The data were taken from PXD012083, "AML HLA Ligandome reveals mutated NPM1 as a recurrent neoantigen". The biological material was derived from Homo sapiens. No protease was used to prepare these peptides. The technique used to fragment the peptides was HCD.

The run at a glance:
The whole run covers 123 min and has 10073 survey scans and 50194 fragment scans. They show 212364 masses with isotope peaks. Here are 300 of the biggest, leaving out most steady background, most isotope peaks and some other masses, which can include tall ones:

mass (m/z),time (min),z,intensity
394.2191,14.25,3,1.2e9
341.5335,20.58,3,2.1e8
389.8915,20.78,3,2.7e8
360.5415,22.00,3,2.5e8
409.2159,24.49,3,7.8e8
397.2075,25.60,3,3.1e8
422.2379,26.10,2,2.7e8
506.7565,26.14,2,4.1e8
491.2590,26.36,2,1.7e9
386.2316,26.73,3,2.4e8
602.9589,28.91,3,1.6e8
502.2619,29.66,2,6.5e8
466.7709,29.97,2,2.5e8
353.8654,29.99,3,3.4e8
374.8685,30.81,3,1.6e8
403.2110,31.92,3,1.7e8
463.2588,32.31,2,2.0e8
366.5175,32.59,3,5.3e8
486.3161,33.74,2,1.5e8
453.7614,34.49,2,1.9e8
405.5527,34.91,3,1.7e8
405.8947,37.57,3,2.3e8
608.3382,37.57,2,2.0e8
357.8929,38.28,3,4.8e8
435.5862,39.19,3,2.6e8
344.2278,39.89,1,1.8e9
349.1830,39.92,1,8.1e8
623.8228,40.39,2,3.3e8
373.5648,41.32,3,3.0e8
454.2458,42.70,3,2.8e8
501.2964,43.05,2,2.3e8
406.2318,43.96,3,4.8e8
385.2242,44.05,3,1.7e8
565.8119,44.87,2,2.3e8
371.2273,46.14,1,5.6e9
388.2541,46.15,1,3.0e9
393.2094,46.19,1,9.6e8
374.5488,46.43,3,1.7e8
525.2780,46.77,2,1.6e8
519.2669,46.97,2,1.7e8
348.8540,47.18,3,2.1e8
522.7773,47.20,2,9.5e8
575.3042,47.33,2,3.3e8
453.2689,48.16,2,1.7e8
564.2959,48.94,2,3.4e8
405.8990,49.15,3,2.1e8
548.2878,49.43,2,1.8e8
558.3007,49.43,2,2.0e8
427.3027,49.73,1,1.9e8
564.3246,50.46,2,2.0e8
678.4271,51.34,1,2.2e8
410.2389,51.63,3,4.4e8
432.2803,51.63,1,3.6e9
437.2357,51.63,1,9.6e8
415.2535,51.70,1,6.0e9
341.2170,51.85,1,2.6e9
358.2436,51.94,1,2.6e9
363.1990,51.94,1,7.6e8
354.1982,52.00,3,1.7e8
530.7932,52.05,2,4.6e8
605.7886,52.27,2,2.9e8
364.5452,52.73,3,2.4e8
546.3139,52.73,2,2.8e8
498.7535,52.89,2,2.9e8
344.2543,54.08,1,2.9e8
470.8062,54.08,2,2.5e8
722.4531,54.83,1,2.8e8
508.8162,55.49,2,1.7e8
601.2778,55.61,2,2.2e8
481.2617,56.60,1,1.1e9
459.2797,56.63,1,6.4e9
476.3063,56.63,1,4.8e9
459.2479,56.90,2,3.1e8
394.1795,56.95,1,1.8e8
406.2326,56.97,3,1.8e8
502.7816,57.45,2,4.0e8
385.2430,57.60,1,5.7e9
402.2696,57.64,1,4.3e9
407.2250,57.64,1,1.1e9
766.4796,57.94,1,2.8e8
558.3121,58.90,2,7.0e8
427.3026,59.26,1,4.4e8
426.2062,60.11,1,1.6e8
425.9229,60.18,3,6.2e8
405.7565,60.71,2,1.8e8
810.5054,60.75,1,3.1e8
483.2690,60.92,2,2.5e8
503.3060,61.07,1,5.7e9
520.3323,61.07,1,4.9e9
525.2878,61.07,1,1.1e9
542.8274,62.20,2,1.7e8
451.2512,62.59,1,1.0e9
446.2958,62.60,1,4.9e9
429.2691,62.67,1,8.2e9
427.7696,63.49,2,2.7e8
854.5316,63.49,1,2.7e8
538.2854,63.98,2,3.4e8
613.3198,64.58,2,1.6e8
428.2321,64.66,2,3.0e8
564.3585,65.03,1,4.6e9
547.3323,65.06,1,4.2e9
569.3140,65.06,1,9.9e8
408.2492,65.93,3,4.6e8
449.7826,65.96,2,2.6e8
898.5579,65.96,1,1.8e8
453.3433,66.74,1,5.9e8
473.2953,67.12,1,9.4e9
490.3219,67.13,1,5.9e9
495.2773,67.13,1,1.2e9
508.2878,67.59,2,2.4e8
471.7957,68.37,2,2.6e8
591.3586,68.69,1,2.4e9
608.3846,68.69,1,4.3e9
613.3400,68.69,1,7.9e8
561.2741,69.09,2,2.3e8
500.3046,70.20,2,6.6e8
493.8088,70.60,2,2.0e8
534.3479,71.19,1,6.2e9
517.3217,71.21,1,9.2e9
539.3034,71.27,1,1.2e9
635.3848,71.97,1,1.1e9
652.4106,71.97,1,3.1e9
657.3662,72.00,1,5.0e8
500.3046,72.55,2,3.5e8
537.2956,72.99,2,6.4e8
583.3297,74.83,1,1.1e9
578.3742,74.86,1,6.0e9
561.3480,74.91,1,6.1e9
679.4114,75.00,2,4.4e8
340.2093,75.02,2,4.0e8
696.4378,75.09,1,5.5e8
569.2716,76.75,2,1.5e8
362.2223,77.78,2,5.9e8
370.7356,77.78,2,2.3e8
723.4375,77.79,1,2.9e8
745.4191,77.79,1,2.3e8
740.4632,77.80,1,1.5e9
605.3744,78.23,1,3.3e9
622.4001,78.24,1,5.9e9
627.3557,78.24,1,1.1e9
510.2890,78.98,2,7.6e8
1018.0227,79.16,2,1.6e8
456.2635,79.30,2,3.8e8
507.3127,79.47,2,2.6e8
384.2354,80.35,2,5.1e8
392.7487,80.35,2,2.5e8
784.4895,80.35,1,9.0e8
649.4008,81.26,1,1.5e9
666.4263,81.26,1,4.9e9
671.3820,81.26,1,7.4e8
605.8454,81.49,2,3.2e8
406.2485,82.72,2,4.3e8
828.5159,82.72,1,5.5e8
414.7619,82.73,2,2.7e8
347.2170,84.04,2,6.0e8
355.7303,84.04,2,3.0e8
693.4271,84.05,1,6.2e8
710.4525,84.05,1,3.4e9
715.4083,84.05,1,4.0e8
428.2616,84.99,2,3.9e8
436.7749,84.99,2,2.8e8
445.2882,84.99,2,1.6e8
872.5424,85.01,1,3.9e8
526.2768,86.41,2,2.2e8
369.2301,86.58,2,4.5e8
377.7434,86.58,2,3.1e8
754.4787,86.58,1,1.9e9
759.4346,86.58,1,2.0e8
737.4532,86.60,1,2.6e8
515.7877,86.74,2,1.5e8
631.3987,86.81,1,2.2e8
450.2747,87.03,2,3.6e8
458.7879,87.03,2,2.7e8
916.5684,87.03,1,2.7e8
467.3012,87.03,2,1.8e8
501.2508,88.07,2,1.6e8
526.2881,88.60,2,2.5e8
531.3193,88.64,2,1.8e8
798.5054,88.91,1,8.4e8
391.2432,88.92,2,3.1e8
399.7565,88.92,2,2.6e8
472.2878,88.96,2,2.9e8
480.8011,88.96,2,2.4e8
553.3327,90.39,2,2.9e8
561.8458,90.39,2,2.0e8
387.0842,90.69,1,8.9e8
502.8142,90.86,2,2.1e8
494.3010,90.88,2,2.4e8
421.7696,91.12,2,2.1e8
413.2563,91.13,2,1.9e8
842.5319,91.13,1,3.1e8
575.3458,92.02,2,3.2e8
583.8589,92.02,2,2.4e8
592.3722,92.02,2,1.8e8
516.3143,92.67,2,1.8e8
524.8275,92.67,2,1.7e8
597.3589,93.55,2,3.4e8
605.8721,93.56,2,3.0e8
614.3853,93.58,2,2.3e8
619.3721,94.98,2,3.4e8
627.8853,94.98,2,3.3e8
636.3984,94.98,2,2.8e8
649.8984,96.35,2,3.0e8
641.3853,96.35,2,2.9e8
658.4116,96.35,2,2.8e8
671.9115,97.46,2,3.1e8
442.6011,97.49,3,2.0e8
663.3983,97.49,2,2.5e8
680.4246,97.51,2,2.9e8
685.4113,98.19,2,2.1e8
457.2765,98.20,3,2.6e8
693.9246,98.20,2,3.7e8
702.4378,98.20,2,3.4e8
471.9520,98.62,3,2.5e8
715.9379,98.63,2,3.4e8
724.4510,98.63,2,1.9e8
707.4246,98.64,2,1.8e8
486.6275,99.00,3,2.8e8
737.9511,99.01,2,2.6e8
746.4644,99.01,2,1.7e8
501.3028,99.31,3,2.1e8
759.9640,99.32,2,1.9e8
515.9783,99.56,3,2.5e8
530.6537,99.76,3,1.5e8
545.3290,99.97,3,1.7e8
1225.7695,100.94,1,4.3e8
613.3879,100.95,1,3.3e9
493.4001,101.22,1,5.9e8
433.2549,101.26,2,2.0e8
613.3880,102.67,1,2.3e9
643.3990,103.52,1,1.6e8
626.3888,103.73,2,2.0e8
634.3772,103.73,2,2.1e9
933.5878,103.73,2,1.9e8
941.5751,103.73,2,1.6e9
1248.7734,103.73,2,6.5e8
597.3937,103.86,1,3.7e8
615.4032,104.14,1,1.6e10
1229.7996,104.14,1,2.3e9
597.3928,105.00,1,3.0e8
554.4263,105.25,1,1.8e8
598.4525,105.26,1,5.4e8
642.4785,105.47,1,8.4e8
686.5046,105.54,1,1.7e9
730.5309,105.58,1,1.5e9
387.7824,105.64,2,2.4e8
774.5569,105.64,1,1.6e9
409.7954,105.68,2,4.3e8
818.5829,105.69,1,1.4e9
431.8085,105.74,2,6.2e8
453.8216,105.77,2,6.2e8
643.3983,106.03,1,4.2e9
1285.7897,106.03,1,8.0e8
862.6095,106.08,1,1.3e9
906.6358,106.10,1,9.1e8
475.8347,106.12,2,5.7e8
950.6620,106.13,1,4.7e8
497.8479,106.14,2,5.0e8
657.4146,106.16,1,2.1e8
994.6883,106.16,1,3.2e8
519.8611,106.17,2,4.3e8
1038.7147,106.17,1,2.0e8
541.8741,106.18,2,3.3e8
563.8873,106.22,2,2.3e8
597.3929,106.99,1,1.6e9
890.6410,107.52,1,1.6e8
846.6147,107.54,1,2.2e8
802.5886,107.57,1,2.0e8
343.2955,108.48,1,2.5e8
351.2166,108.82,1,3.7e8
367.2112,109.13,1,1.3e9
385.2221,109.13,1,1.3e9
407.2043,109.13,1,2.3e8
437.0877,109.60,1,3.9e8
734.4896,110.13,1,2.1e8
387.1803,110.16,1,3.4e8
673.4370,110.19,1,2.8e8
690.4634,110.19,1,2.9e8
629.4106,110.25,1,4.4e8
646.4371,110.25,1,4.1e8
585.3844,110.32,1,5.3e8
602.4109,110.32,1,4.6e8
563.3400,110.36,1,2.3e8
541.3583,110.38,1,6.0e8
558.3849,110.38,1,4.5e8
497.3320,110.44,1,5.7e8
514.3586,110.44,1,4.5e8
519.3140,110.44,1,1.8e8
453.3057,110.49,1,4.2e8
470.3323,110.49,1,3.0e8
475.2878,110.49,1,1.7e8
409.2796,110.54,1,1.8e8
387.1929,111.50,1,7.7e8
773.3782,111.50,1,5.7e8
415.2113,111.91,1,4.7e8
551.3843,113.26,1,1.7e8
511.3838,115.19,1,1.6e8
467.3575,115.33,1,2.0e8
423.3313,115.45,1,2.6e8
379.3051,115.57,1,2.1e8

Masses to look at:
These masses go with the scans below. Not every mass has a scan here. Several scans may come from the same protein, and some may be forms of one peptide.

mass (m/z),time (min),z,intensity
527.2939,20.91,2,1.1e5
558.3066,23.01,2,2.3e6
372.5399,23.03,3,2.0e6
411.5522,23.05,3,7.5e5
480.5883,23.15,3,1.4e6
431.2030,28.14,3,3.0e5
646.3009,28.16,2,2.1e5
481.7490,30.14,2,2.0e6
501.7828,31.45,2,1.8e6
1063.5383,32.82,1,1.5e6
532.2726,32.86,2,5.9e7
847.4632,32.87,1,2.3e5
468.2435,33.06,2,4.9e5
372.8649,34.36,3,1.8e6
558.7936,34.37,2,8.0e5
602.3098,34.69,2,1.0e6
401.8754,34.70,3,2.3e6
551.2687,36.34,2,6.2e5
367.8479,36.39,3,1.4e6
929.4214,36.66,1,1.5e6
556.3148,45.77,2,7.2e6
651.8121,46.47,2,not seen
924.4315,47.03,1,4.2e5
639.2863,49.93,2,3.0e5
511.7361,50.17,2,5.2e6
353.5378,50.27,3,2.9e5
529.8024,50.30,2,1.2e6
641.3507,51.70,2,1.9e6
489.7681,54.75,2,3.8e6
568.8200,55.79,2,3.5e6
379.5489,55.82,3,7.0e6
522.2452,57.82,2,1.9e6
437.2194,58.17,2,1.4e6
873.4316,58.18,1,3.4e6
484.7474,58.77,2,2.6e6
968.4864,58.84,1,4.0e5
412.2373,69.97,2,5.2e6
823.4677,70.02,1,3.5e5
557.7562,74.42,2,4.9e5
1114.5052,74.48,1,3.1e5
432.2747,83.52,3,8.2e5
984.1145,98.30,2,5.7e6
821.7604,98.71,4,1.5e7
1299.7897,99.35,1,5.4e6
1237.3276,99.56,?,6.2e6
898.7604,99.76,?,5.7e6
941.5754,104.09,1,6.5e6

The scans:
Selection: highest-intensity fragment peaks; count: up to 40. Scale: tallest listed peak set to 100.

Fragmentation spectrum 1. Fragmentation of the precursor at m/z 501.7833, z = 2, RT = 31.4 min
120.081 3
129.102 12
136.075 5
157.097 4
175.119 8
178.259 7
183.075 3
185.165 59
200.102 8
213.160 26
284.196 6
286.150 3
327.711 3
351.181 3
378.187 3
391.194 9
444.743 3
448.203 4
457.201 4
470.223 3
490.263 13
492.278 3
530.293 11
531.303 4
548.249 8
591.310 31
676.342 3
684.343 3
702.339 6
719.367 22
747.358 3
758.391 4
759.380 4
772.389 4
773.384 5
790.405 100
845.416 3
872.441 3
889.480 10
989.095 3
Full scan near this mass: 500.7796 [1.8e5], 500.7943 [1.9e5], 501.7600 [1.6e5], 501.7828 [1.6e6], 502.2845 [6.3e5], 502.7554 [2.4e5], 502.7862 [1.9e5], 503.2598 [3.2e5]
Fragment ions: 175.119 [y1] | 185.165 [a2] | 200.102 [int. AQ] | 213.160 [b2] | 284.196 [b3] | 286.150 [y2-18] | 351.181 [y6-18(2+)] | 391.194 [y3] | 490.263 [y4] | 591.310 [y5] | 702.339 [y6-17] | 719.367 [y6] | 772.389 [y7-18] | 773.384 [y7-17] | 790.405 [y7] | 872.441 [y8-17] | 889.480 [y8]
Interpretation: LVAQTVSER (99%)

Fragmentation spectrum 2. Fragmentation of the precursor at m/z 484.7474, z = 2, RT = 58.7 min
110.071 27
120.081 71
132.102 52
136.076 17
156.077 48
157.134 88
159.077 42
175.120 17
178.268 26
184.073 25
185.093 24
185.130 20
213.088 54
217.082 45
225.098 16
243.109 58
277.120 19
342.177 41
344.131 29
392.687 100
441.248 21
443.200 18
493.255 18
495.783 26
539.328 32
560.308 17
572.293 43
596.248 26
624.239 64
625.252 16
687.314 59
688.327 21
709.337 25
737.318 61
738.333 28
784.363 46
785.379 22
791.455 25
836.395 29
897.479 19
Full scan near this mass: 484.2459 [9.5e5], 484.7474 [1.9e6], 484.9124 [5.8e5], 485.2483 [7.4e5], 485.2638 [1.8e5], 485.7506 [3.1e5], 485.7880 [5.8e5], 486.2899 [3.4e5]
Fragment ions: 110.071 [immonium H] | 156.077 [y1] | 157.134 [a2] | 185.130 [b2] | 225.098 [y2-18] | 243.109 [y2] | 342.177 [y3] | 344.131 [int. PDM] | 392.687 [y7(2+)] | 441.248 [y4] | 443.200 [int. PDMV] | 572.293 [y5] | 687.314 [y6] | 784.363 [y7]
Interpretation: ALPDMVVSH (99%)

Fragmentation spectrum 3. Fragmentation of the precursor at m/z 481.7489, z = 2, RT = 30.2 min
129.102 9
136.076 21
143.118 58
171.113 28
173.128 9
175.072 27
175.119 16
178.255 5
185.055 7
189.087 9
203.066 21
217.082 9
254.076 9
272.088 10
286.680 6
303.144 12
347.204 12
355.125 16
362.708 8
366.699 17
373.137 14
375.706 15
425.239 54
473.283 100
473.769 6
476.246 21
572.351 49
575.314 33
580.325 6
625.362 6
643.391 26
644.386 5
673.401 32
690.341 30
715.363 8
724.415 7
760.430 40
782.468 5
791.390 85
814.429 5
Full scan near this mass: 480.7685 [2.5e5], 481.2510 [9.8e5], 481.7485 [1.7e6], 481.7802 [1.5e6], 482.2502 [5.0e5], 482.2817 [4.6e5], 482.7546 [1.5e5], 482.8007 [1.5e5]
Fragment ions: 175.072 [a2] | 175.119 [y1] | 185.055 [b2-18] | 203.066 [b2] | 272.088 [b3-18] | 286.680 [y5(2+)] | 373.137 [b4-18] | 473.283 [y4] | 572.351 [y5] | 673.401 [y6] | 760.430 [y7]
Interpretation: DSSTVGLQR (99%)

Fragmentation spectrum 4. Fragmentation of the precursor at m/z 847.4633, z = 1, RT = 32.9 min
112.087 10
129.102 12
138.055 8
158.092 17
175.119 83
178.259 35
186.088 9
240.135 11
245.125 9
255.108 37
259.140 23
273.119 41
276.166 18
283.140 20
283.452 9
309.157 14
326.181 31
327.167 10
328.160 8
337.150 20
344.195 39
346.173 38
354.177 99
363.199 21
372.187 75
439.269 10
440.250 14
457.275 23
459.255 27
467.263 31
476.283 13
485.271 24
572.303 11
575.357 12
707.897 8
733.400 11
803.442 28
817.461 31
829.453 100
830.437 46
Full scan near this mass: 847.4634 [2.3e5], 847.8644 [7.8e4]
Fragment ions: 112.087 [immonium R-17] | 158.092 [a3] | 175.119 [y1] | 186.088 [b3] | 245.125 [a4] | 255.108 [b4-18] | 273.119 [b4] | 276.166 [y2] | 344.195 [a5] | 354.177 [b5-18] | 363.199 [y3] | 372.187 [b5] | 457.275 [a6] | 459.255 [y4-17] | 467.263 [b6-18] | 476.283 [y4] | 485.271 [b6] | 572.303 [b7] | 575.357 [y5] | 829.453 [p-18] | 830.437 [p-17]
Interpretation: GGASVISTR (98%)

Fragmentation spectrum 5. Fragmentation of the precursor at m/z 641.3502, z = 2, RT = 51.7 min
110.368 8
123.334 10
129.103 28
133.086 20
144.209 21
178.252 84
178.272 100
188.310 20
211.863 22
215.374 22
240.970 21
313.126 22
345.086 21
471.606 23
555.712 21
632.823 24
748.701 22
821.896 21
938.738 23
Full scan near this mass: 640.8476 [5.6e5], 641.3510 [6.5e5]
Fragment ions: none made
Interpretation: no reliable match

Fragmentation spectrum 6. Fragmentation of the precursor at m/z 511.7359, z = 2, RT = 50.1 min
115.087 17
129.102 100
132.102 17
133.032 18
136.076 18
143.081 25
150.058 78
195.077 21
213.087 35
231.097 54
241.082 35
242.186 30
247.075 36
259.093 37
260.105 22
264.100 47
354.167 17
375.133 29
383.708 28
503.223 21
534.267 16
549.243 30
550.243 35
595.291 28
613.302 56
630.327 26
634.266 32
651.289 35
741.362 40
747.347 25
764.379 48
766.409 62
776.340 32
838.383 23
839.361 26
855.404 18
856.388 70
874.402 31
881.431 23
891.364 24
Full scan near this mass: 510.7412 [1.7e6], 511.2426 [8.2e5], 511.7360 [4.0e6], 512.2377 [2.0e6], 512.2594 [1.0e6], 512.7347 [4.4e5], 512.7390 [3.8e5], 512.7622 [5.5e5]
Fragment ions: 150.058 [y1] | 231.097 [a2] | 241.082 [b2-18] | 242.186 [int. LK] | 247.075 [y2-17] | 259.093 [b2] | 260.105 [int. MQ] | 264.100 [y2] | 354.167 [b3-18] | 375.133 [y3-17] | 503.223 [p-17(2+)] | 613.302 [b5-18] | 634.266 [y5-17] | 651.289 [y5] | 741.362 [b6-18] | 747.347 [y6-17] | 764.379 [y6] | 855.404 [b7-18] | 856.388 [b7-17]
Interpretation: EELKMQNM (99%)

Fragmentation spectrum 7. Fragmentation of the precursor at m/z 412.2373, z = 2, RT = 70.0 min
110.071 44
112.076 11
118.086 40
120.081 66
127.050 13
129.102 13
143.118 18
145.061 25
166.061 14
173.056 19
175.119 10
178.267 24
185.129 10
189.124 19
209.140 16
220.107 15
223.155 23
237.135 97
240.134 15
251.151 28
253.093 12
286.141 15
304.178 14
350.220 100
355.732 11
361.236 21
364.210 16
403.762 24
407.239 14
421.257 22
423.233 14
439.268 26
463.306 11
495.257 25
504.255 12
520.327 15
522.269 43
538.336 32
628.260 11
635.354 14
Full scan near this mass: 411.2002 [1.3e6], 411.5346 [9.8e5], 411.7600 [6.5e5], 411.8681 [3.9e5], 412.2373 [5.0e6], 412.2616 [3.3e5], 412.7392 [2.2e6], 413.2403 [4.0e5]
Fragment ions: 110.071 [immonium H] | 118.086 [y1] | 145.061 [a2] | 173.056 [b2] | 189.124 [y2] | 286.141 [b3] | 350.220 [int. IVH] | 407.239 [int. GIVH] | 421.257 [y4-18] | 439.268 [y4] | 463.306 [int. IVHI] | 504.255 [b5-18] | 522.269 [b5] | 538.336 [y5] | 635.354 [b6]
Interpretation: DGIVHIAV (99%)

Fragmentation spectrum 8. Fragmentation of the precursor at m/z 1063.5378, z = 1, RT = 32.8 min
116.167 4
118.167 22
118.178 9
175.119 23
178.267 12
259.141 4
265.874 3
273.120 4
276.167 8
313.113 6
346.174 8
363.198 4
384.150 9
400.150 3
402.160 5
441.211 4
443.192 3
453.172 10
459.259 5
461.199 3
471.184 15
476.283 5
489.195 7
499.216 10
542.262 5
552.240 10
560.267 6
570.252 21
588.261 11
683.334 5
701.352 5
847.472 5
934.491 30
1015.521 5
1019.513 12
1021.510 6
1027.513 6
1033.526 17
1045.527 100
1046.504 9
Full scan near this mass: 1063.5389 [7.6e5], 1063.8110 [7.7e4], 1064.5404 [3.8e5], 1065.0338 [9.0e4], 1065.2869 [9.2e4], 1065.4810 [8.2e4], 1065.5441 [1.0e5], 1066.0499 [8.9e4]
Relative to scan 4, the neutral mass is about 216.07 Da heavier. The peaks in common include scan 4's y1, y2, y3 and y4. Shifted by that mass: that scan's b3 to 402.160 (b5 here), b4 to 489.195 (b6 here), b5 to 588.261 (b7 here), b6 to 701.352 (b8 here).
Fragment ions: 175.119 [y1] | 273.120 [int. SGGA] | 276.167 [y2] | 363.198 [y3] | 384.150 [b5-18] | 402.160 [b5] | 461.199 [a6] | 471.184 [b6-18] | 476.283 [y4] | 489.195 [b6] | 560.267 [a7] | 570.252 [b7-18] | 588.261 [b7] | 683.334 [b8-18] | 701.352 [b8] | 847.472 [y9] | 934.491 [y10] | 1045.527 [p-18] | 1046.504 [p-17]
Interpretation: ESGGASVISTR (99%)

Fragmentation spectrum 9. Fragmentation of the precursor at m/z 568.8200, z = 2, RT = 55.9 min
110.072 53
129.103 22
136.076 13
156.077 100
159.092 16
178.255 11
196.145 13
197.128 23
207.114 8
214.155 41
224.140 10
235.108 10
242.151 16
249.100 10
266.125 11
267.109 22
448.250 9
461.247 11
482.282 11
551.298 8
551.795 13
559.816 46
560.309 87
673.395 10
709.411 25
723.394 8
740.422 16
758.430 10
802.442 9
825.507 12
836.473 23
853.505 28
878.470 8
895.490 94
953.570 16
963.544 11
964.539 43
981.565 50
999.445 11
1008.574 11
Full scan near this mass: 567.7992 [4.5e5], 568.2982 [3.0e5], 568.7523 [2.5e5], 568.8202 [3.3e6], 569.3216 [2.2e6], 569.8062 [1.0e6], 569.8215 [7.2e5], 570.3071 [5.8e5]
Fragment ions: 110.072 [immonium H] | 156.077 [y1] | 159.092 [immonium W] | 214.155 [a2] | 224.140 [b2-18] | 242.151 [b2] | 266.125 [y2-18] | 267.109 [y2-17] | 448.250 [y7(2+)] | 482.282 [b8-18(2+)] | 559.816 [p-18(2+)] | 560.309 [p-17(2+)] | 709.411 [y6] | 723.394 [b6-17] | 740.422 [b6] | 825.507 [a7] | 836.473 [b7-17] | 853.505 [b7] | 878.470 [y7-17] | 895.490 [y7] | 953.570 [a8] | 964.539 [b8-17] | 981.565 [b8] | 1008.574 [y8]
Interpretation: QLWGRVIQH (98%)

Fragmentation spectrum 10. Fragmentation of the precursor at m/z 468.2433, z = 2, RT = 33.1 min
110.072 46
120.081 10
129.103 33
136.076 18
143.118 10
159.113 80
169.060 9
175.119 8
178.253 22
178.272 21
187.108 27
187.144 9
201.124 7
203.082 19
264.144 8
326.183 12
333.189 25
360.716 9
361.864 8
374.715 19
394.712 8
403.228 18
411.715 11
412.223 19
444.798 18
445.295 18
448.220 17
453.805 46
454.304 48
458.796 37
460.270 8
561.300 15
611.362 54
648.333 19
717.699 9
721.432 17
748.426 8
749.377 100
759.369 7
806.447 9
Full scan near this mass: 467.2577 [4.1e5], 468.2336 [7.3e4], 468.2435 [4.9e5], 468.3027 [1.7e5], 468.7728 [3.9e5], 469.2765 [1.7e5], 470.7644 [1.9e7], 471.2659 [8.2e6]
Fragment ions: 159.113 [a2] | 175.119 [y1] | 187.108 [b2] | 333.189 [y3] | 448.220 [y4] | 561.300 [y5] | 648.333 [y6] | 749.377 [y7]
Interpretation: SVTSLDGTR (99%)

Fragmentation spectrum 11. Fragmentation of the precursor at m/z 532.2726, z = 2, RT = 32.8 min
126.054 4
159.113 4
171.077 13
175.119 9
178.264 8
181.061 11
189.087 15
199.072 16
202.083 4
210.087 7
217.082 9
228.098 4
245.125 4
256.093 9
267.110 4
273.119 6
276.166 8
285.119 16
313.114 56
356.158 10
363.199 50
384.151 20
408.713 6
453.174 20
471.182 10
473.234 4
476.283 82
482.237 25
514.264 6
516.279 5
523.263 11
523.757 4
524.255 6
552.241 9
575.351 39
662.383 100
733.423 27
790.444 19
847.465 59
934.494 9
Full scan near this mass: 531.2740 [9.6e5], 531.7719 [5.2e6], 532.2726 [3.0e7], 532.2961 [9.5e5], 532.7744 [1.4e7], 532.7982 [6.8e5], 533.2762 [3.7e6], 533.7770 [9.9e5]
Same neutral mass as scan 8, in a different charge state and at about the same time. The peaks in common include scan 8's y1, y2, y3, y4, y9 and y10.
Fragment ions: 175.119 [y1] | 189.087 [a2] | 199.072 [b2-18] | 202.083 [int. SGG] | 217.082 [b2] | 256.093 [b3-18] | 273.119 [int. SGGA] | 276.166 [y2] | 313.114 [b4-18] | 363.199 [y3] | 384.151 [b5-18] | 471.182 [b6-18] | 476.283 [y4] | 523.263 [p-18(2+)] | 523.757 [p-17(2+)] | 575.351 [y5] | 662.383 [y6] | 733.423 [y7] | 790.444 [y8] | 847.465 [y9] | 934.494 [y10]
Interpretation: ESGGASVISTR (99%)

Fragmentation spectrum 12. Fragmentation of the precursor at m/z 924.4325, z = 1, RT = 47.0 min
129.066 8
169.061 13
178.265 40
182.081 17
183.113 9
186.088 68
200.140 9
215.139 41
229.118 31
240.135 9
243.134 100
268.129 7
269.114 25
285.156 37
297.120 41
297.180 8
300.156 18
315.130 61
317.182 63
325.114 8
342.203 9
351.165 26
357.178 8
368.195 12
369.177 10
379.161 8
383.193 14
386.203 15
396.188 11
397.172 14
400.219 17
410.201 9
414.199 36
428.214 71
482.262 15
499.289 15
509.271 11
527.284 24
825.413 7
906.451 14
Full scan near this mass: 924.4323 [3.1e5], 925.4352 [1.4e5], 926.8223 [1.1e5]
Fragment ions: 182.081 [y1] | 215.139 [a2] | 243.134 [b2] | 269.114 [y2] | 285.156 [int. GQV] | 297.120 [int. EGQ-18] | 300.156 [b3] | 315.130 [int. EGQ] | 357.178 [int. QVE] | 400.219 [a4] | 410.201 [b4-18] | 414.199 [int. EGQV] | 428.214 [b4] | 499.289 [a5] | 509.271 [b5-18] | 527.284 [b5]
Interpretation: LEGQVESY (95%)

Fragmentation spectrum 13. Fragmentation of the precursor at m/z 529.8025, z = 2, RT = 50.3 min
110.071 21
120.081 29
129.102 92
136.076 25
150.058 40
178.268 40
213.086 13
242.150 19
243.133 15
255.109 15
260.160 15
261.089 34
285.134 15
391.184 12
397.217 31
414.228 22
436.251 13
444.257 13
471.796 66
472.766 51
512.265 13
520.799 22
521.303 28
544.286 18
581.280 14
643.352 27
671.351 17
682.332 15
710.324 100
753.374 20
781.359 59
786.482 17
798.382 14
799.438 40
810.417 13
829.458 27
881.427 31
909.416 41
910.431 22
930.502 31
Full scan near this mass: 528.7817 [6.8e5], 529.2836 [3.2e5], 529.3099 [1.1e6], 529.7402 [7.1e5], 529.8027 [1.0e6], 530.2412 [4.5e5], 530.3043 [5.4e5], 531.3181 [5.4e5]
Fragment ions: 110.071 [immonium H] | 120.081 [immonium F] | 242.150 [y2-18] | 243.133 [y2-17] | 260.160 [y2] | 397.217 [y3] | 520.799 [p-18(2+)] | 521.303 [p-18(2+) 13C] | 544.286 [y4] | 643.352 [y5] | 799.438 [b7] | 829.458 [y7] | 930.502 [y8]
Interpretation: KTSVVFHQL (99%)

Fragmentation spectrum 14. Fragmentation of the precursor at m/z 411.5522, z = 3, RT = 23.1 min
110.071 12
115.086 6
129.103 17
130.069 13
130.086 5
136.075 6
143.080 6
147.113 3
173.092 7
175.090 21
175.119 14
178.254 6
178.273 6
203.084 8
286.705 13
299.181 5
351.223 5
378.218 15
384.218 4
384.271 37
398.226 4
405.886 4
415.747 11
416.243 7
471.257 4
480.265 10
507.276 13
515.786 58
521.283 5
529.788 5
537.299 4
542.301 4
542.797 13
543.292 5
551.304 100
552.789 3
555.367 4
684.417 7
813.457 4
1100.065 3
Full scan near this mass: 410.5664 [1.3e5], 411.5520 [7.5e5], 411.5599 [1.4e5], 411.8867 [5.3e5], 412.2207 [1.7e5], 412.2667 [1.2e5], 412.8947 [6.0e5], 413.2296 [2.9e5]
Fragment ions: 115.086 [int. AA-28] | 143.080 [int. AA] | 175.090 [a2] | 175.119 [y1] | 203.084 [b2] | 286.705 [y4(2+)] | 351.223 [y5(2+)] | 415.747 [y6(2+)] | 471.257 [y7-18(2+)] | 480.265 [y7(2+)] | 507.276 [y8-17(2+)] | 515.786 [y8(2+)] | 542.301 [y9-18(2+)] | 542.797 [y9-17(2+)] | 543.292 [int. EEKR] | 551.304 [y9(2+)] | 555.367 [y4-17] | 684.417 [y5-17] | 813.457 [y6-17]
Interpretation: MAAEEEKRLR (99%)

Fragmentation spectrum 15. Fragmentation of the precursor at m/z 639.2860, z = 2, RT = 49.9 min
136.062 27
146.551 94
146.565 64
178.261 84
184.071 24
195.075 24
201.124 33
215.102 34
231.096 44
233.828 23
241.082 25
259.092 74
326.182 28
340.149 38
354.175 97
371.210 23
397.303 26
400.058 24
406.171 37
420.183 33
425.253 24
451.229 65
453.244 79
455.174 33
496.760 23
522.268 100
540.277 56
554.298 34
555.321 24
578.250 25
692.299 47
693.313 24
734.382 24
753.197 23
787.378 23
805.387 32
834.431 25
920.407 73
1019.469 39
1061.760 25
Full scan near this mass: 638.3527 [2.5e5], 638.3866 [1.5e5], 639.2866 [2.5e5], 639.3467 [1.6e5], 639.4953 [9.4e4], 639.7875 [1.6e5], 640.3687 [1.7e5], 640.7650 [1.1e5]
Fragment ions: 231.096 [a2] | 241.082 [b2-18] | 259.092 [b2] | 340.149 [b3-18] | 420.183 [y3] | 455.174 [b4-18] | 578.250 [y5] | 692.299 [y6] | 787.378 [y7-18] | 805.387 [y7] | 920.407 [y8] | 1019.469 [y9]
Interpretation: EEVDINGTHTY (99%)

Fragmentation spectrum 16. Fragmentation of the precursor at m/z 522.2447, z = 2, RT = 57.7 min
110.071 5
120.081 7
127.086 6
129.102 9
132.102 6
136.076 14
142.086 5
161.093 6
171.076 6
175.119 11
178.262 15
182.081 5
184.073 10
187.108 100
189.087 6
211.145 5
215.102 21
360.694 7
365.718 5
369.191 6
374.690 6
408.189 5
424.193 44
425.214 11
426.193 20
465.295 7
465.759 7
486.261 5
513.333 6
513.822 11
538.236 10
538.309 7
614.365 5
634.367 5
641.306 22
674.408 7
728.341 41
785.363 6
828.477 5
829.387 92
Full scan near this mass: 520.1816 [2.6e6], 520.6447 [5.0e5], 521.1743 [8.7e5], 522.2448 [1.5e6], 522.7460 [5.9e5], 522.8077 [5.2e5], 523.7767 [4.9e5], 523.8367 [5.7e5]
Fragment ions: 136.076 [immonium Y] | 161.093 [int. TS-28] | 171.076 [int. TS-18] | 175.119 [y1] | 187.108 [a2] | 189.087 [int. TS] | 215.102 [b2] | 408.189 [y3-17] | 425.214 [y3] | 641.306 [y5] | 728.341 [y6] | 829.387 [y7]
Interpretation: DVTSCISYR (99%)

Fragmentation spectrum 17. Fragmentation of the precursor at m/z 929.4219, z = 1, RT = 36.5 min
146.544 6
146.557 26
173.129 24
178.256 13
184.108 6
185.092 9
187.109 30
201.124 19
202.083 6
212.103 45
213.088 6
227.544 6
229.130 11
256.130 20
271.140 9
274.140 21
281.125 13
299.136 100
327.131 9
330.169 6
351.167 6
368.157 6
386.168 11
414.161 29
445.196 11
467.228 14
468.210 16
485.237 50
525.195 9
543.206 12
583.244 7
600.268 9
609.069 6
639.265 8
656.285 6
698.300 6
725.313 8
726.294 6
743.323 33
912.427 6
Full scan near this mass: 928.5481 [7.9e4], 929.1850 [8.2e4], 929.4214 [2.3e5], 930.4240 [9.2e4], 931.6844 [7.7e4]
Fragment ions: 173.129 [a2] | 184.108 [int. PN-28] | 185.092 [int. SP] | 187.109 [y2] | 201.124 [b2] | 202.083 [int. NS] | 212.103 [int. PN] | 213.088 [int. DP] | 256.130 [y3-18] | 274.140 [y3] | 281.125 [int. PNS-18] | 299.136 [int. PNS] | 327.131 [int. DPN] | 330.169 [b3] | 414.161 [int. DPNS] | 445.196 [b4] | 467.228 [y5-18] | 468.210 [y5-17] | 485.237 [y5] | 583.244 [y6-17] | 600.268 [y6] | 639.265 [b6-17] | 656.285 [b6] | 725.313 [b7-18] | 726.294 [b7-17] | 743.323 [b7]
Interpretation: SIEDPNSPA (99%)

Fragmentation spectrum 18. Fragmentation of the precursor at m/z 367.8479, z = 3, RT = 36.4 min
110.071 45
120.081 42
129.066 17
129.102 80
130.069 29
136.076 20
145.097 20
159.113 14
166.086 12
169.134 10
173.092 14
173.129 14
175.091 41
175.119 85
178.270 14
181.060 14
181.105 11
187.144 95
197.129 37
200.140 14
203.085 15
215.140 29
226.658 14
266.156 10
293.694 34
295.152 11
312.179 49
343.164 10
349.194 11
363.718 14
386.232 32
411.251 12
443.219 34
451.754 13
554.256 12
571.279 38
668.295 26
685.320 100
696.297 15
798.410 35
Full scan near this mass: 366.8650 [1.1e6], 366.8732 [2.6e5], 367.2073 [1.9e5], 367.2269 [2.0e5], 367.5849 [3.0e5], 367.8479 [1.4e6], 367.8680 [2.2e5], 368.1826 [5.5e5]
Fragment ions: 110.071 [immonium H] | 145.097 [int. AT-28] | 173.092 [int. AT] | 175.091 [a2] | 175.119 [y1] | 187.144 [int. TL-28] | 197.129 [int. TL-18] | 203.085 [b2] | 215.140 [int. TL] | 295.152 [y2-17] | 312.179 [y2] | 343.164 [y5(2+)] | 443.219 [y3] | 554.256 [y4-17] | 571.279 [y4] | 668.295 [y5-17] | 685.320 [y5] | 798.410 [y6]
Interpretation: MATLNQMHR (99%)

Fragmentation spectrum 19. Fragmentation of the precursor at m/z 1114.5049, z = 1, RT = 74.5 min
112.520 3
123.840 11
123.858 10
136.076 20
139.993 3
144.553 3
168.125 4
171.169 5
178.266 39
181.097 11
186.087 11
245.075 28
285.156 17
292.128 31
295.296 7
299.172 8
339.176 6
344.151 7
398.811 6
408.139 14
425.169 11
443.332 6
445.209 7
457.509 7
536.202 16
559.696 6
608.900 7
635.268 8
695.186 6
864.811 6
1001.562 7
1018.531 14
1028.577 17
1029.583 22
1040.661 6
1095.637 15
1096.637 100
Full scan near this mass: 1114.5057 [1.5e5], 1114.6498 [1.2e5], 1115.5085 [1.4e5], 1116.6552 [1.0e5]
Fragment ions: 136.076 [immonium Y] | 245.075 [b2] | 408.139 [b3] | 536.202 [b4] | 635.268 [b5]
Interpretation: DEYQVGQLY (85%)

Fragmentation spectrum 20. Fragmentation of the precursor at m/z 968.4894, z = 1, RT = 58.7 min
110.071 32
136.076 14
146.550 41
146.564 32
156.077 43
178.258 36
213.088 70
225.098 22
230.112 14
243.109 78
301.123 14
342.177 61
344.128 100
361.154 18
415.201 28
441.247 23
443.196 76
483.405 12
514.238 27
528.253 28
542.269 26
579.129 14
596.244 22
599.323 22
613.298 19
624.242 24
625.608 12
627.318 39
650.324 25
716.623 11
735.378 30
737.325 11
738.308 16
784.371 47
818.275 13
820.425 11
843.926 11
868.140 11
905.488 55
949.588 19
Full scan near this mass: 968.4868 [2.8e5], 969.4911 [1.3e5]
Same neutral mass as scan 2, at another charge and at about the same time. Recurring here: that scan's y1, y2, y3, y4 and y7.
Fragment ions: 110.071 [immonium H] | 156.077 [y1] | 225.098 [y2-18] | 243.109 [y2] | 342.177 [y3] | 344.128 [int. PDM] | 441.247 [y4] | 443.196 [int. PDMV] | 528.253 [b5] | 542.269 [int. PDMVV] | 599.323 [a6] | 627.318 [b6] | 784.371 [y7]
Interpretation: ALPDMVVSH (99%)

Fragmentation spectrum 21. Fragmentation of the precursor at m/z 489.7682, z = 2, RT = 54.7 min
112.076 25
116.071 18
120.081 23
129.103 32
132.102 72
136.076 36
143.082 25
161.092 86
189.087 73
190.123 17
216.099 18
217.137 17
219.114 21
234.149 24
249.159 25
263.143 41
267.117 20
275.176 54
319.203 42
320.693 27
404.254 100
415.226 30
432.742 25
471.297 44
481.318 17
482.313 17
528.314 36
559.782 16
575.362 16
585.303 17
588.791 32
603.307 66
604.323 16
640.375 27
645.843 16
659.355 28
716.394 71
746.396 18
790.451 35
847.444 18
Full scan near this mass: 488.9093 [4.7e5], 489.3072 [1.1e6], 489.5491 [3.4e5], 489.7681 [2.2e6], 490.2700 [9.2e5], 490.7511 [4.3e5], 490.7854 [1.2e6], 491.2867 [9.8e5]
Fragment ions: 132.102 [y1] | 161.092 [a2] | 189.087 [b2] | 263.143 [y2] | 575.362 [y5] | 585.303 [b6-18] | 603.307 [b6] | 716.394 [b7] | 790.451 [y7]
Interpretation: TSSQKALML (99%)

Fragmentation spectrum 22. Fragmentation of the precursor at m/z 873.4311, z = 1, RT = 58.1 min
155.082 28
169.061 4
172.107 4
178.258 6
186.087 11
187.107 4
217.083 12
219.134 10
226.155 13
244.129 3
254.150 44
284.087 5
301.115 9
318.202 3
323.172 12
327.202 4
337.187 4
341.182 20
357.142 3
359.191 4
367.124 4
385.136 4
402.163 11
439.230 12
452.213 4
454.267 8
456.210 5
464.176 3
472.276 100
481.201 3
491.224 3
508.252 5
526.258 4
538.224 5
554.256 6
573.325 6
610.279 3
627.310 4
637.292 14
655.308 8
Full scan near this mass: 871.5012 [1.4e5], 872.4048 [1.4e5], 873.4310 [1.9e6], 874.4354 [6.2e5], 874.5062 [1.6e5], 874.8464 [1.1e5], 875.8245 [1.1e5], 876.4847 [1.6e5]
Fragment ions: 155.082 [int. PG] | 186.087 [b2] | 187.107 [int. VS] | 217.083 [int. DT] | 219.134 [y2] | 244.129 [int. GVS] | 254.150 [int. PGV] | 301.115 [b3] | 318.202 [y3] | 341.182 [int. PGVS] | 385.136 [b4-17] | 402.163 [b4] | 454.267 [y5-18] | 472.276 [y5] | 481.201 [b5-18] | 538.224 [b6-18] | 573.325 [y6] | 627.310 [a7] | 637.292 [b7-18] | 655.308 [b7]
Interpretation: GQDTPGVSL (99%)

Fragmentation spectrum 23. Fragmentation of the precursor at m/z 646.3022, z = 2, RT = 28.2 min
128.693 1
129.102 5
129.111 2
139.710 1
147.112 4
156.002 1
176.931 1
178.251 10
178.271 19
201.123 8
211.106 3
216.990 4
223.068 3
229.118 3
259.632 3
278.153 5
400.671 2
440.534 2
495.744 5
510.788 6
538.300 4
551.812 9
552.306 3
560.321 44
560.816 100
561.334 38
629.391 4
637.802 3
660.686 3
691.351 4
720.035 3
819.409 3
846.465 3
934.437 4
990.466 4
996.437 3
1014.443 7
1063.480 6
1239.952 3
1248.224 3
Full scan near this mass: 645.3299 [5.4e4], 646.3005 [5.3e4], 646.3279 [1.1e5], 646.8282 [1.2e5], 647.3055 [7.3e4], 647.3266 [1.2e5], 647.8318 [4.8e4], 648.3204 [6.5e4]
Fragment ions: 129.102 [y1-18] | 129.111 [immonium R] | 147.112 [y1] | 201.123 [a2] | 211.106 [b2-18] | 229.118 [b2] | 278.153 [y2] | 691.351 [y6] | 819.409 [y7] | 934.437 [y8] | 996.437 [b9-18] | 1014.443 [b9] | 1063.480 [y9]
Interpretation: EVEDQAARDMK (90%)

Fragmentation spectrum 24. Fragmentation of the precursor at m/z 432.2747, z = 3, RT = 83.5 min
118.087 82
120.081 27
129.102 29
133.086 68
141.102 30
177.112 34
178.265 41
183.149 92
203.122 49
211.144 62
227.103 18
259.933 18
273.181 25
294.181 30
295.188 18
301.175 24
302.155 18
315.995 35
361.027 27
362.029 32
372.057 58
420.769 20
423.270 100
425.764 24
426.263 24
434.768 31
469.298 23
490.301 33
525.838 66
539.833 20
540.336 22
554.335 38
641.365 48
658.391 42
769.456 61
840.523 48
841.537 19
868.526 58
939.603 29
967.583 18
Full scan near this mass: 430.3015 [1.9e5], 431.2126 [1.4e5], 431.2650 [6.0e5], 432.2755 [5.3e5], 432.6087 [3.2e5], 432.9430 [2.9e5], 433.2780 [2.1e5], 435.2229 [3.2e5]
Fragment ions: 118.087 [y1] | 425.764 [b7-18(2+)] | 426.263 [p-18(3+)] | 434.768 [b7(2+)] | 539.833 [b9(2+)] | 540.336 [b9(2+) 13C] | 641.365 [b5] | 769.456 [b6] | 868.526 [b7]
Interpretation: RELELKVPLVV (99%)

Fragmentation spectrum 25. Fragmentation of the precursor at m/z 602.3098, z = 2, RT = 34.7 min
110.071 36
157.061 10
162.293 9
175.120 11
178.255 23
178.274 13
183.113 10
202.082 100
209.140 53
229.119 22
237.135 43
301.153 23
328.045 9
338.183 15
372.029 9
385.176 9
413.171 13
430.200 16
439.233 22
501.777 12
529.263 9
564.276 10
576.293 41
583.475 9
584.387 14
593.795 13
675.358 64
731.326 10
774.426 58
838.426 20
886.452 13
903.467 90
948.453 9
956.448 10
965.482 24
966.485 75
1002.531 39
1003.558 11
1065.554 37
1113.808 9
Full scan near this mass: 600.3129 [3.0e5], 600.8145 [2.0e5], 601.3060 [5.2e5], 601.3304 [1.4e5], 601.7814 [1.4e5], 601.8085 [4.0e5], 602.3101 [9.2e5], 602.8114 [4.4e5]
Fragment ions: 110.071 [immonium H] | 175.120 [y1] | 202.082 [b2] | 209.140 [int. VH-28] | 229.119 [int. VE] | 237.135 [int. VH] | 301.153 [b3] | 338.183 [y2] | 413.171 [b4-17] | 430.200 [b4] | 439.233 [y3] | 501.777 [y8(2+)] | 529.263 [b5] | 576.293 [y4] | 593.795 [p-17(2+)] | 675.358 [y5] | 774.426 [y6] | 886.452 [y7-17] | 903.467 [y7] | 1002.531 [y8]
Interpretation: SNVEVVHTYR (99%)

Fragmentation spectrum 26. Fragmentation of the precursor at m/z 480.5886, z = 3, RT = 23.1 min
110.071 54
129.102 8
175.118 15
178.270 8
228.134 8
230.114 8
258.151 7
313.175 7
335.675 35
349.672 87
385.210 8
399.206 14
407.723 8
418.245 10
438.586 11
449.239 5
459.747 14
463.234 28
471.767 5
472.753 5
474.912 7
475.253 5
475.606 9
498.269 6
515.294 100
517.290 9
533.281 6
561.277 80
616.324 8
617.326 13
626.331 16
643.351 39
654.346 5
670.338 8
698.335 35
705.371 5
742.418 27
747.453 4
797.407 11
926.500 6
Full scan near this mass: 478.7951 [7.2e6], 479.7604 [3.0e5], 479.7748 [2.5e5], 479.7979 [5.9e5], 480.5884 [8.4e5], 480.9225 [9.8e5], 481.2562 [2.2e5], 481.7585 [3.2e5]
Fragment ions: 110.071 [immonium H] | 175.118 [y1] | 228.134 [int. VQ] | 258.151 [y5(2+)] | 313.175 [y6-18(2+)] | 349.672 [b6(2+)] | 399.206 [b7(2+)] | 418.245 [y4] | 459.747 [y9-18(2+)] | 463.234 [b8(2+)] | 474.912 [p-17(3+)] | 498.269 [y5-17] | 515.294 [y5] | 533.281 [a5] | 561.277 [b5] | 616.324 [int. PGHVQP] | 626.331 [y6-17] | 643.351 [y6] | 670.338 [a6] | 698.335 [b6] | 742.418 [y7] | 797.407 [b7]
Interpretation: RSYPGHVQPATAR (99%)

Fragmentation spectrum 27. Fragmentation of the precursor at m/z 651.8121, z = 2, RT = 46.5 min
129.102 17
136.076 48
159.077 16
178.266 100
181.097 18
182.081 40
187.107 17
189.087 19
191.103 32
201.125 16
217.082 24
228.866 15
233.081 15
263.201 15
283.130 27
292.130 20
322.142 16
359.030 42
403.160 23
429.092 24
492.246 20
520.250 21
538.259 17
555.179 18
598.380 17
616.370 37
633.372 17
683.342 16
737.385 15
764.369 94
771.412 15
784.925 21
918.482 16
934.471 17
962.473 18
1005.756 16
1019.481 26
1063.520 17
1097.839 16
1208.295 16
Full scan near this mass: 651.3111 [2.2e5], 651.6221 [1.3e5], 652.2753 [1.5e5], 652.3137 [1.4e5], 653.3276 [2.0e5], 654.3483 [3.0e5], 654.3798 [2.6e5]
Fragment ions: none made
Interpretation: no confident match

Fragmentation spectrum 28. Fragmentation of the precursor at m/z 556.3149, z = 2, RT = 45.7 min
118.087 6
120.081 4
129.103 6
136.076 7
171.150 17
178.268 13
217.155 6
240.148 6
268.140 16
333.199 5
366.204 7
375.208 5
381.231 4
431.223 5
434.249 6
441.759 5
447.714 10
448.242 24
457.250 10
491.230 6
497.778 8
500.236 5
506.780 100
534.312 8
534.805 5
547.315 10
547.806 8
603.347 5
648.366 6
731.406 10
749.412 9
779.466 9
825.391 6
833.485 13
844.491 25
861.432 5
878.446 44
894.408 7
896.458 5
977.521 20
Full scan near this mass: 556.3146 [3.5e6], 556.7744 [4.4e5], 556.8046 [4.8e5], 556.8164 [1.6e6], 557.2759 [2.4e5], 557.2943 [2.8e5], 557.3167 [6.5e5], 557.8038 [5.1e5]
Fragment ions: 118.087 [y1] | 217.155 [y2] | 240.148 [a2] | 268.140 [b2] | 333.199 [b5(2+)] | 366.204 [y6(2+)] | 375.208 [b6-17(2+)] | 448.242 [b7(2+)] | 497.778 [b8(2+)] | 547.315 [p-18(2+)] | 547.806 [p-17(2+)] | 603.347 [y5] | 648.366 [b5-17] | 731.406 [y6] | 749.412 [b6-17] | 844.491 [y7] | 878.446 [b7-17] | 977.521 [b8-17]
Interpretation: [Gln->pyro-Glu]-QRLQRTEVV (98%)

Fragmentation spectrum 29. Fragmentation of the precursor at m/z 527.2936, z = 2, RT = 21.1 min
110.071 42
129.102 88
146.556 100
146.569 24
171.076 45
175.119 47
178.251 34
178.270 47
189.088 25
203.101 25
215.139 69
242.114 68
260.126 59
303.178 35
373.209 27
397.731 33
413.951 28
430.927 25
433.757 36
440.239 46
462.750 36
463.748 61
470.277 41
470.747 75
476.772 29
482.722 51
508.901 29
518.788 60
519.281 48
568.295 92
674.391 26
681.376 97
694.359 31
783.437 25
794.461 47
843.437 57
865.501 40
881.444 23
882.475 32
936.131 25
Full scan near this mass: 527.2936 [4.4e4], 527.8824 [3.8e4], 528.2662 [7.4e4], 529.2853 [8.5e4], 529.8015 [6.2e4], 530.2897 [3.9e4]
Fragment ions: 110.071 [immonium H] | 171.076 [b2-18] | 175.119 [y1] | 189.088 [b2] | 242.114 [b3-18] | 260.126 [b3] | 303.178 [y2] | 373.209 [b4] | 397.731 [y6(2+)] | 440.239 [y3] | 476.772 [y8(2+)] | 518.788 [p-17(2+)] | 568.295 [y4] | 681.376 [y5] | 794.461 [y6] | 865.501 [y7]
Interpretation: TSALIQHQR (99%)

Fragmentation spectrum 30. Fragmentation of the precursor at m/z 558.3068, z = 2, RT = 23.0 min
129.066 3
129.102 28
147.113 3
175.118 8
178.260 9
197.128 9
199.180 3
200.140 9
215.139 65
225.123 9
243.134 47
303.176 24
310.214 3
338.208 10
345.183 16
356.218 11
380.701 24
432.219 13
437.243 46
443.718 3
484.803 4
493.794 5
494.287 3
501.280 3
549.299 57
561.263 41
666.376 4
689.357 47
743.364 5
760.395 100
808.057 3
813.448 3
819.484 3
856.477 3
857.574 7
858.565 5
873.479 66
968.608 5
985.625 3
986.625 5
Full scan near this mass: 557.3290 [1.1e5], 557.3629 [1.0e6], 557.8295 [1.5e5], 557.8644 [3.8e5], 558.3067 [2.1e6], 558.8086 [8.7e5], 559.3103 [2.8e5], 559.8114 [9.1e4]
Fragment ions: 175.118 [y1] | 200.140 [int. AK] | 215.139 [a2] | 225.123 [b2-18] | 243.134 [b2] | 303.176 [y2] | 338.208 [b3-18] | 345.183 [y5(2+)] | 356.218 [b3] | 380.701 [y6(2+)] | 432.219 [y3] | 437.243 [y7(2+)] | 549.299 [p-18(2+)] | 561.263 [y4] | 666.376 [b6-18] | 689.357 [y5] | 743.364 [y6-17] | 760.395 [y6] | 873.479 [y7]
Interpretation: EIIAKEEQR (99%)

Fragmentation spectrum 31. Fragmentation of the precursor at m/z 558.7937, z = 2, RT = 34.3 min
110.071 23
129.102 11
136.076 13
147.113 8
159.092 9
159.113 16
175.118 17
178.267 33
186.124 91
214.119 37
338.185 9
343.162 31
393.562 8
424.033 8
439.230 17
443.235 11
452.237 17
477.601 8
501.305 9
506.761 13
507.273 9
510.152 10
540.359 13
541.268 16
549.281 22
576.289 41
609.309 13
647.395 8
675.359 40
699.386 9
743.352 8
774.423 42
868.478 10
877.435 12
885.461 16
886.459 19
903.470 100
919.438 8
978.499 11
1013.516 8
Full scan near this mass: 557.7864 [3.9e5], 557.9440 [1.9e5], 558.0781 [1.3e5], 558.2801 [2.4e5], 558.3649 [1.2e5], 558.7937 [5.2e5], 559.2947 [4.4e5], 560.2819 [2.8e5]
Compared with scan 25, this peptide measures about 87.03 Da lighter. Shared peaks include scan 25's y1, y2, y3, y4, y5, y6 and y7. Shifted by that mass: scan 25's b3 to 214.119 (b2 here), b4 to 343.162 (b3 here).
Fragment ions: 110.071 [immonium H] | 136.076 [immonium Y] | 175.118 [y1] | 186.124 [a2] | 214.119 [b2] | 338.185 [y2] | 343.162 [b3] | 439.230 [y3] | 443.235 [y7-18(2+)] | 452.237 [y7(2+)] | 576.289 [y4] | 675.359 [y5] | 774.423 [y6] | 885.461 [y7-18] | 903.470 [y7]
Interpretation: NVEVVHTYR (99%)

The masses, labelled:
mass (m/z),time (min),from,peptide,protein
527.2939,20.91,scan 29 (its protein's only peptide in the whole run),TSALIQHQR,ZNF529 (rests on one peptide)
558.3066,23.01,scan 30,EIIAKEEQR,USP22
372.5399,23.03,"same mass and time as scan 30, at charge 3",EIIAKEEQR,USP22
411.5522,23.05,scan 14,MAAEEEKRLR,ADSL
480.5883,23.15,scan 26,RSYPGHVQPATAR,HOOK3
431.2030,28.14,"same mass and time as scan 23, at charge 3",EVEDQAARDMK,DDX42
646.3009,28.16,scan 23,EVEDQAARDMK,DDX42
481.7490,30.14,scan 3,DSSTVGLQR,PRC1
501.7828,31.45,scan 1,LVAQTVSER,ARHGEF1
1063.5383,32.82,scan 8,ESGGASVISTR,SUN2
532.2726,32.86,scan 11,ESGGASVISTR,SUN2
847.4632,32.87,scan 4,GGASVISTR,SUN2
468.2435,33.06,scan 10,SVTSLDGTR,NDRG1
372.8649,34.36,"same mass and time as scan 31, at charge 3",NVEVVHTYR,NDRG1
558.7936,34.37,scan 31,NVEVVHTYR,NDRG1
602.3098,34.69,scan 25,SNVEVVHTYR,NDRG1
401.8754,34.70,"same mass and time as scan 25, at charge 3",SNVEVVHTYR,NDRG1
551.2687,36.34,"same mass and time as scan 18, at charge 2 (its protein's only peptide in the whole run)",MATLNQMHR,MRPS12 (rests on one peptide)
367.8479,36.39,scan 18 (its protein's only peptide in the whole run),MATLNQMHR,MRPS12 (rests on one peptide)
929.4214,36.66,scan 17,SIEDPNSPA,HOOK3
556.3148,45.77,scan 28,[Gln->pyro-Glu]-QRLQRTEVV,PRC1
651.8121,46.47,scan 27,unlabelled,-
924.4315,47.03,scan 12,LEGQVESY,HOOK3
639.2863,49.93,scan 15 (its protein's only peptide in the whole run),EEVDINGTHTY,CD244 (rests on one peptide)
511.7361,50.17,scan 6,EELKMQNM,PRC1
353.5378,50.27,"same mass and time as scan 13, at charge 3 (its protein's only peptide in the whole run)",KTSVVFHQL,POLR1H (rests on one peptide)
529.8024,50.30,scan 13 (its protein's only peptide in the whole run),KTSVVFHQL,POLR1H (rests on one peptide)
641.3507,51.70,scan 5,unlabelled,-
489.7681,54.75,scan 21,TSSQKALML,UBE2R2
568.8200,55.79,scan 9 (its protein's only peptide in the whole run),QLWGRVIQH,ZGRF1 (rests on one peptide)
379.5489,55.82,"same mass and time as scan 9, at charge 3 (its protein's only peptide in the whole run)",QLWGRVIQH,ZGRF1 (rests on one peptide)
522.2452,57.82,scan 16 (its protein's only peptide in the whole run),DVTSCISYR,IVNS1ABP (rests on one peptide)
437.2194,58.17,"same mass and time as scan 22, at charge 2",GQDTPGVSL,ARHGEF1
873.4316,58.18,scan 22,GQDTPGVSL,ARHGEF1
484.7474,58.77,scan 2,ALPDMVVSH,NDRG1
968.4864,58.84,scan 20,ALPDMVVSH,NDRG1
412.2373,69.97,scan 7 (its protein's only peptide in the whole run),DGIVHIAV,LEMD3 (rests on one peptide)
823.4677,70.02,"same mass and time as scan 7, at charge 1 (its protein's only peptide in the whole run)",DGIVHIAV,LEMD3 (rests on one peptide)
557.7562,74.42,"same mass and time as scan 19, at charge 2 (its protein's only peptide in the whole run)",DEYQVGQLY,PITPNA (rests on one peptide)
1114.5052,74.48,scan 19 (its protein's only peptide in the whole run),DEYQVGQLY,PITPNA (rests on one peptide)
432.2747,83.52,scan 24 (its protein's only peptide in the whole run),RELELKVPLVV,SUCLG2 (rests on one peptide)
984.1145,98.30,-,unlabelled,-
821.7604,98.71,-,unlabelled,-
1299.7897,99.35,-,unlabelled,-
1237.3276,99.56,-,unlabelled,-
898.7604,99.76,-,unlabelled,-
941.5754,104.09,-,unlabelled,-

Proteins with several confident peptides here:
- Scans 1 and 22: 2 peptides of Rho guanine nucleotide exchange factor 1 (ARHGEF1, Q92888). These scans cover residues 318-326 and 740-748 of its 912 residues.
- Scans 2, 10, 20, 25 and 31: 4 peptides of Protein NDRG1 (NDRG1, Q92597). These scans cover residues 186-194, 203-212 and 333-341 of its 394 residues.
- Scans 3, 6 and 28: 3 peptides of Protein regulator of cytokinesis 1 (PRC1, O43663). These scans cover residues 35-43, 283-290 and 590-598 of its 620 residues.
- Scans 4, 8 and 11: 2 peptides of SUN domain-containing protein 2 (SUN2, Q9UH99). These scans cover residues 552-562 of its 717 residues.
- Scans 12, 17 and 26: 3 peptides of Protein Hook homolog 3 (HOOK3, Q86VS8). These scans cover residues 232-240, 316-323 and 706-718 of its 718 residues.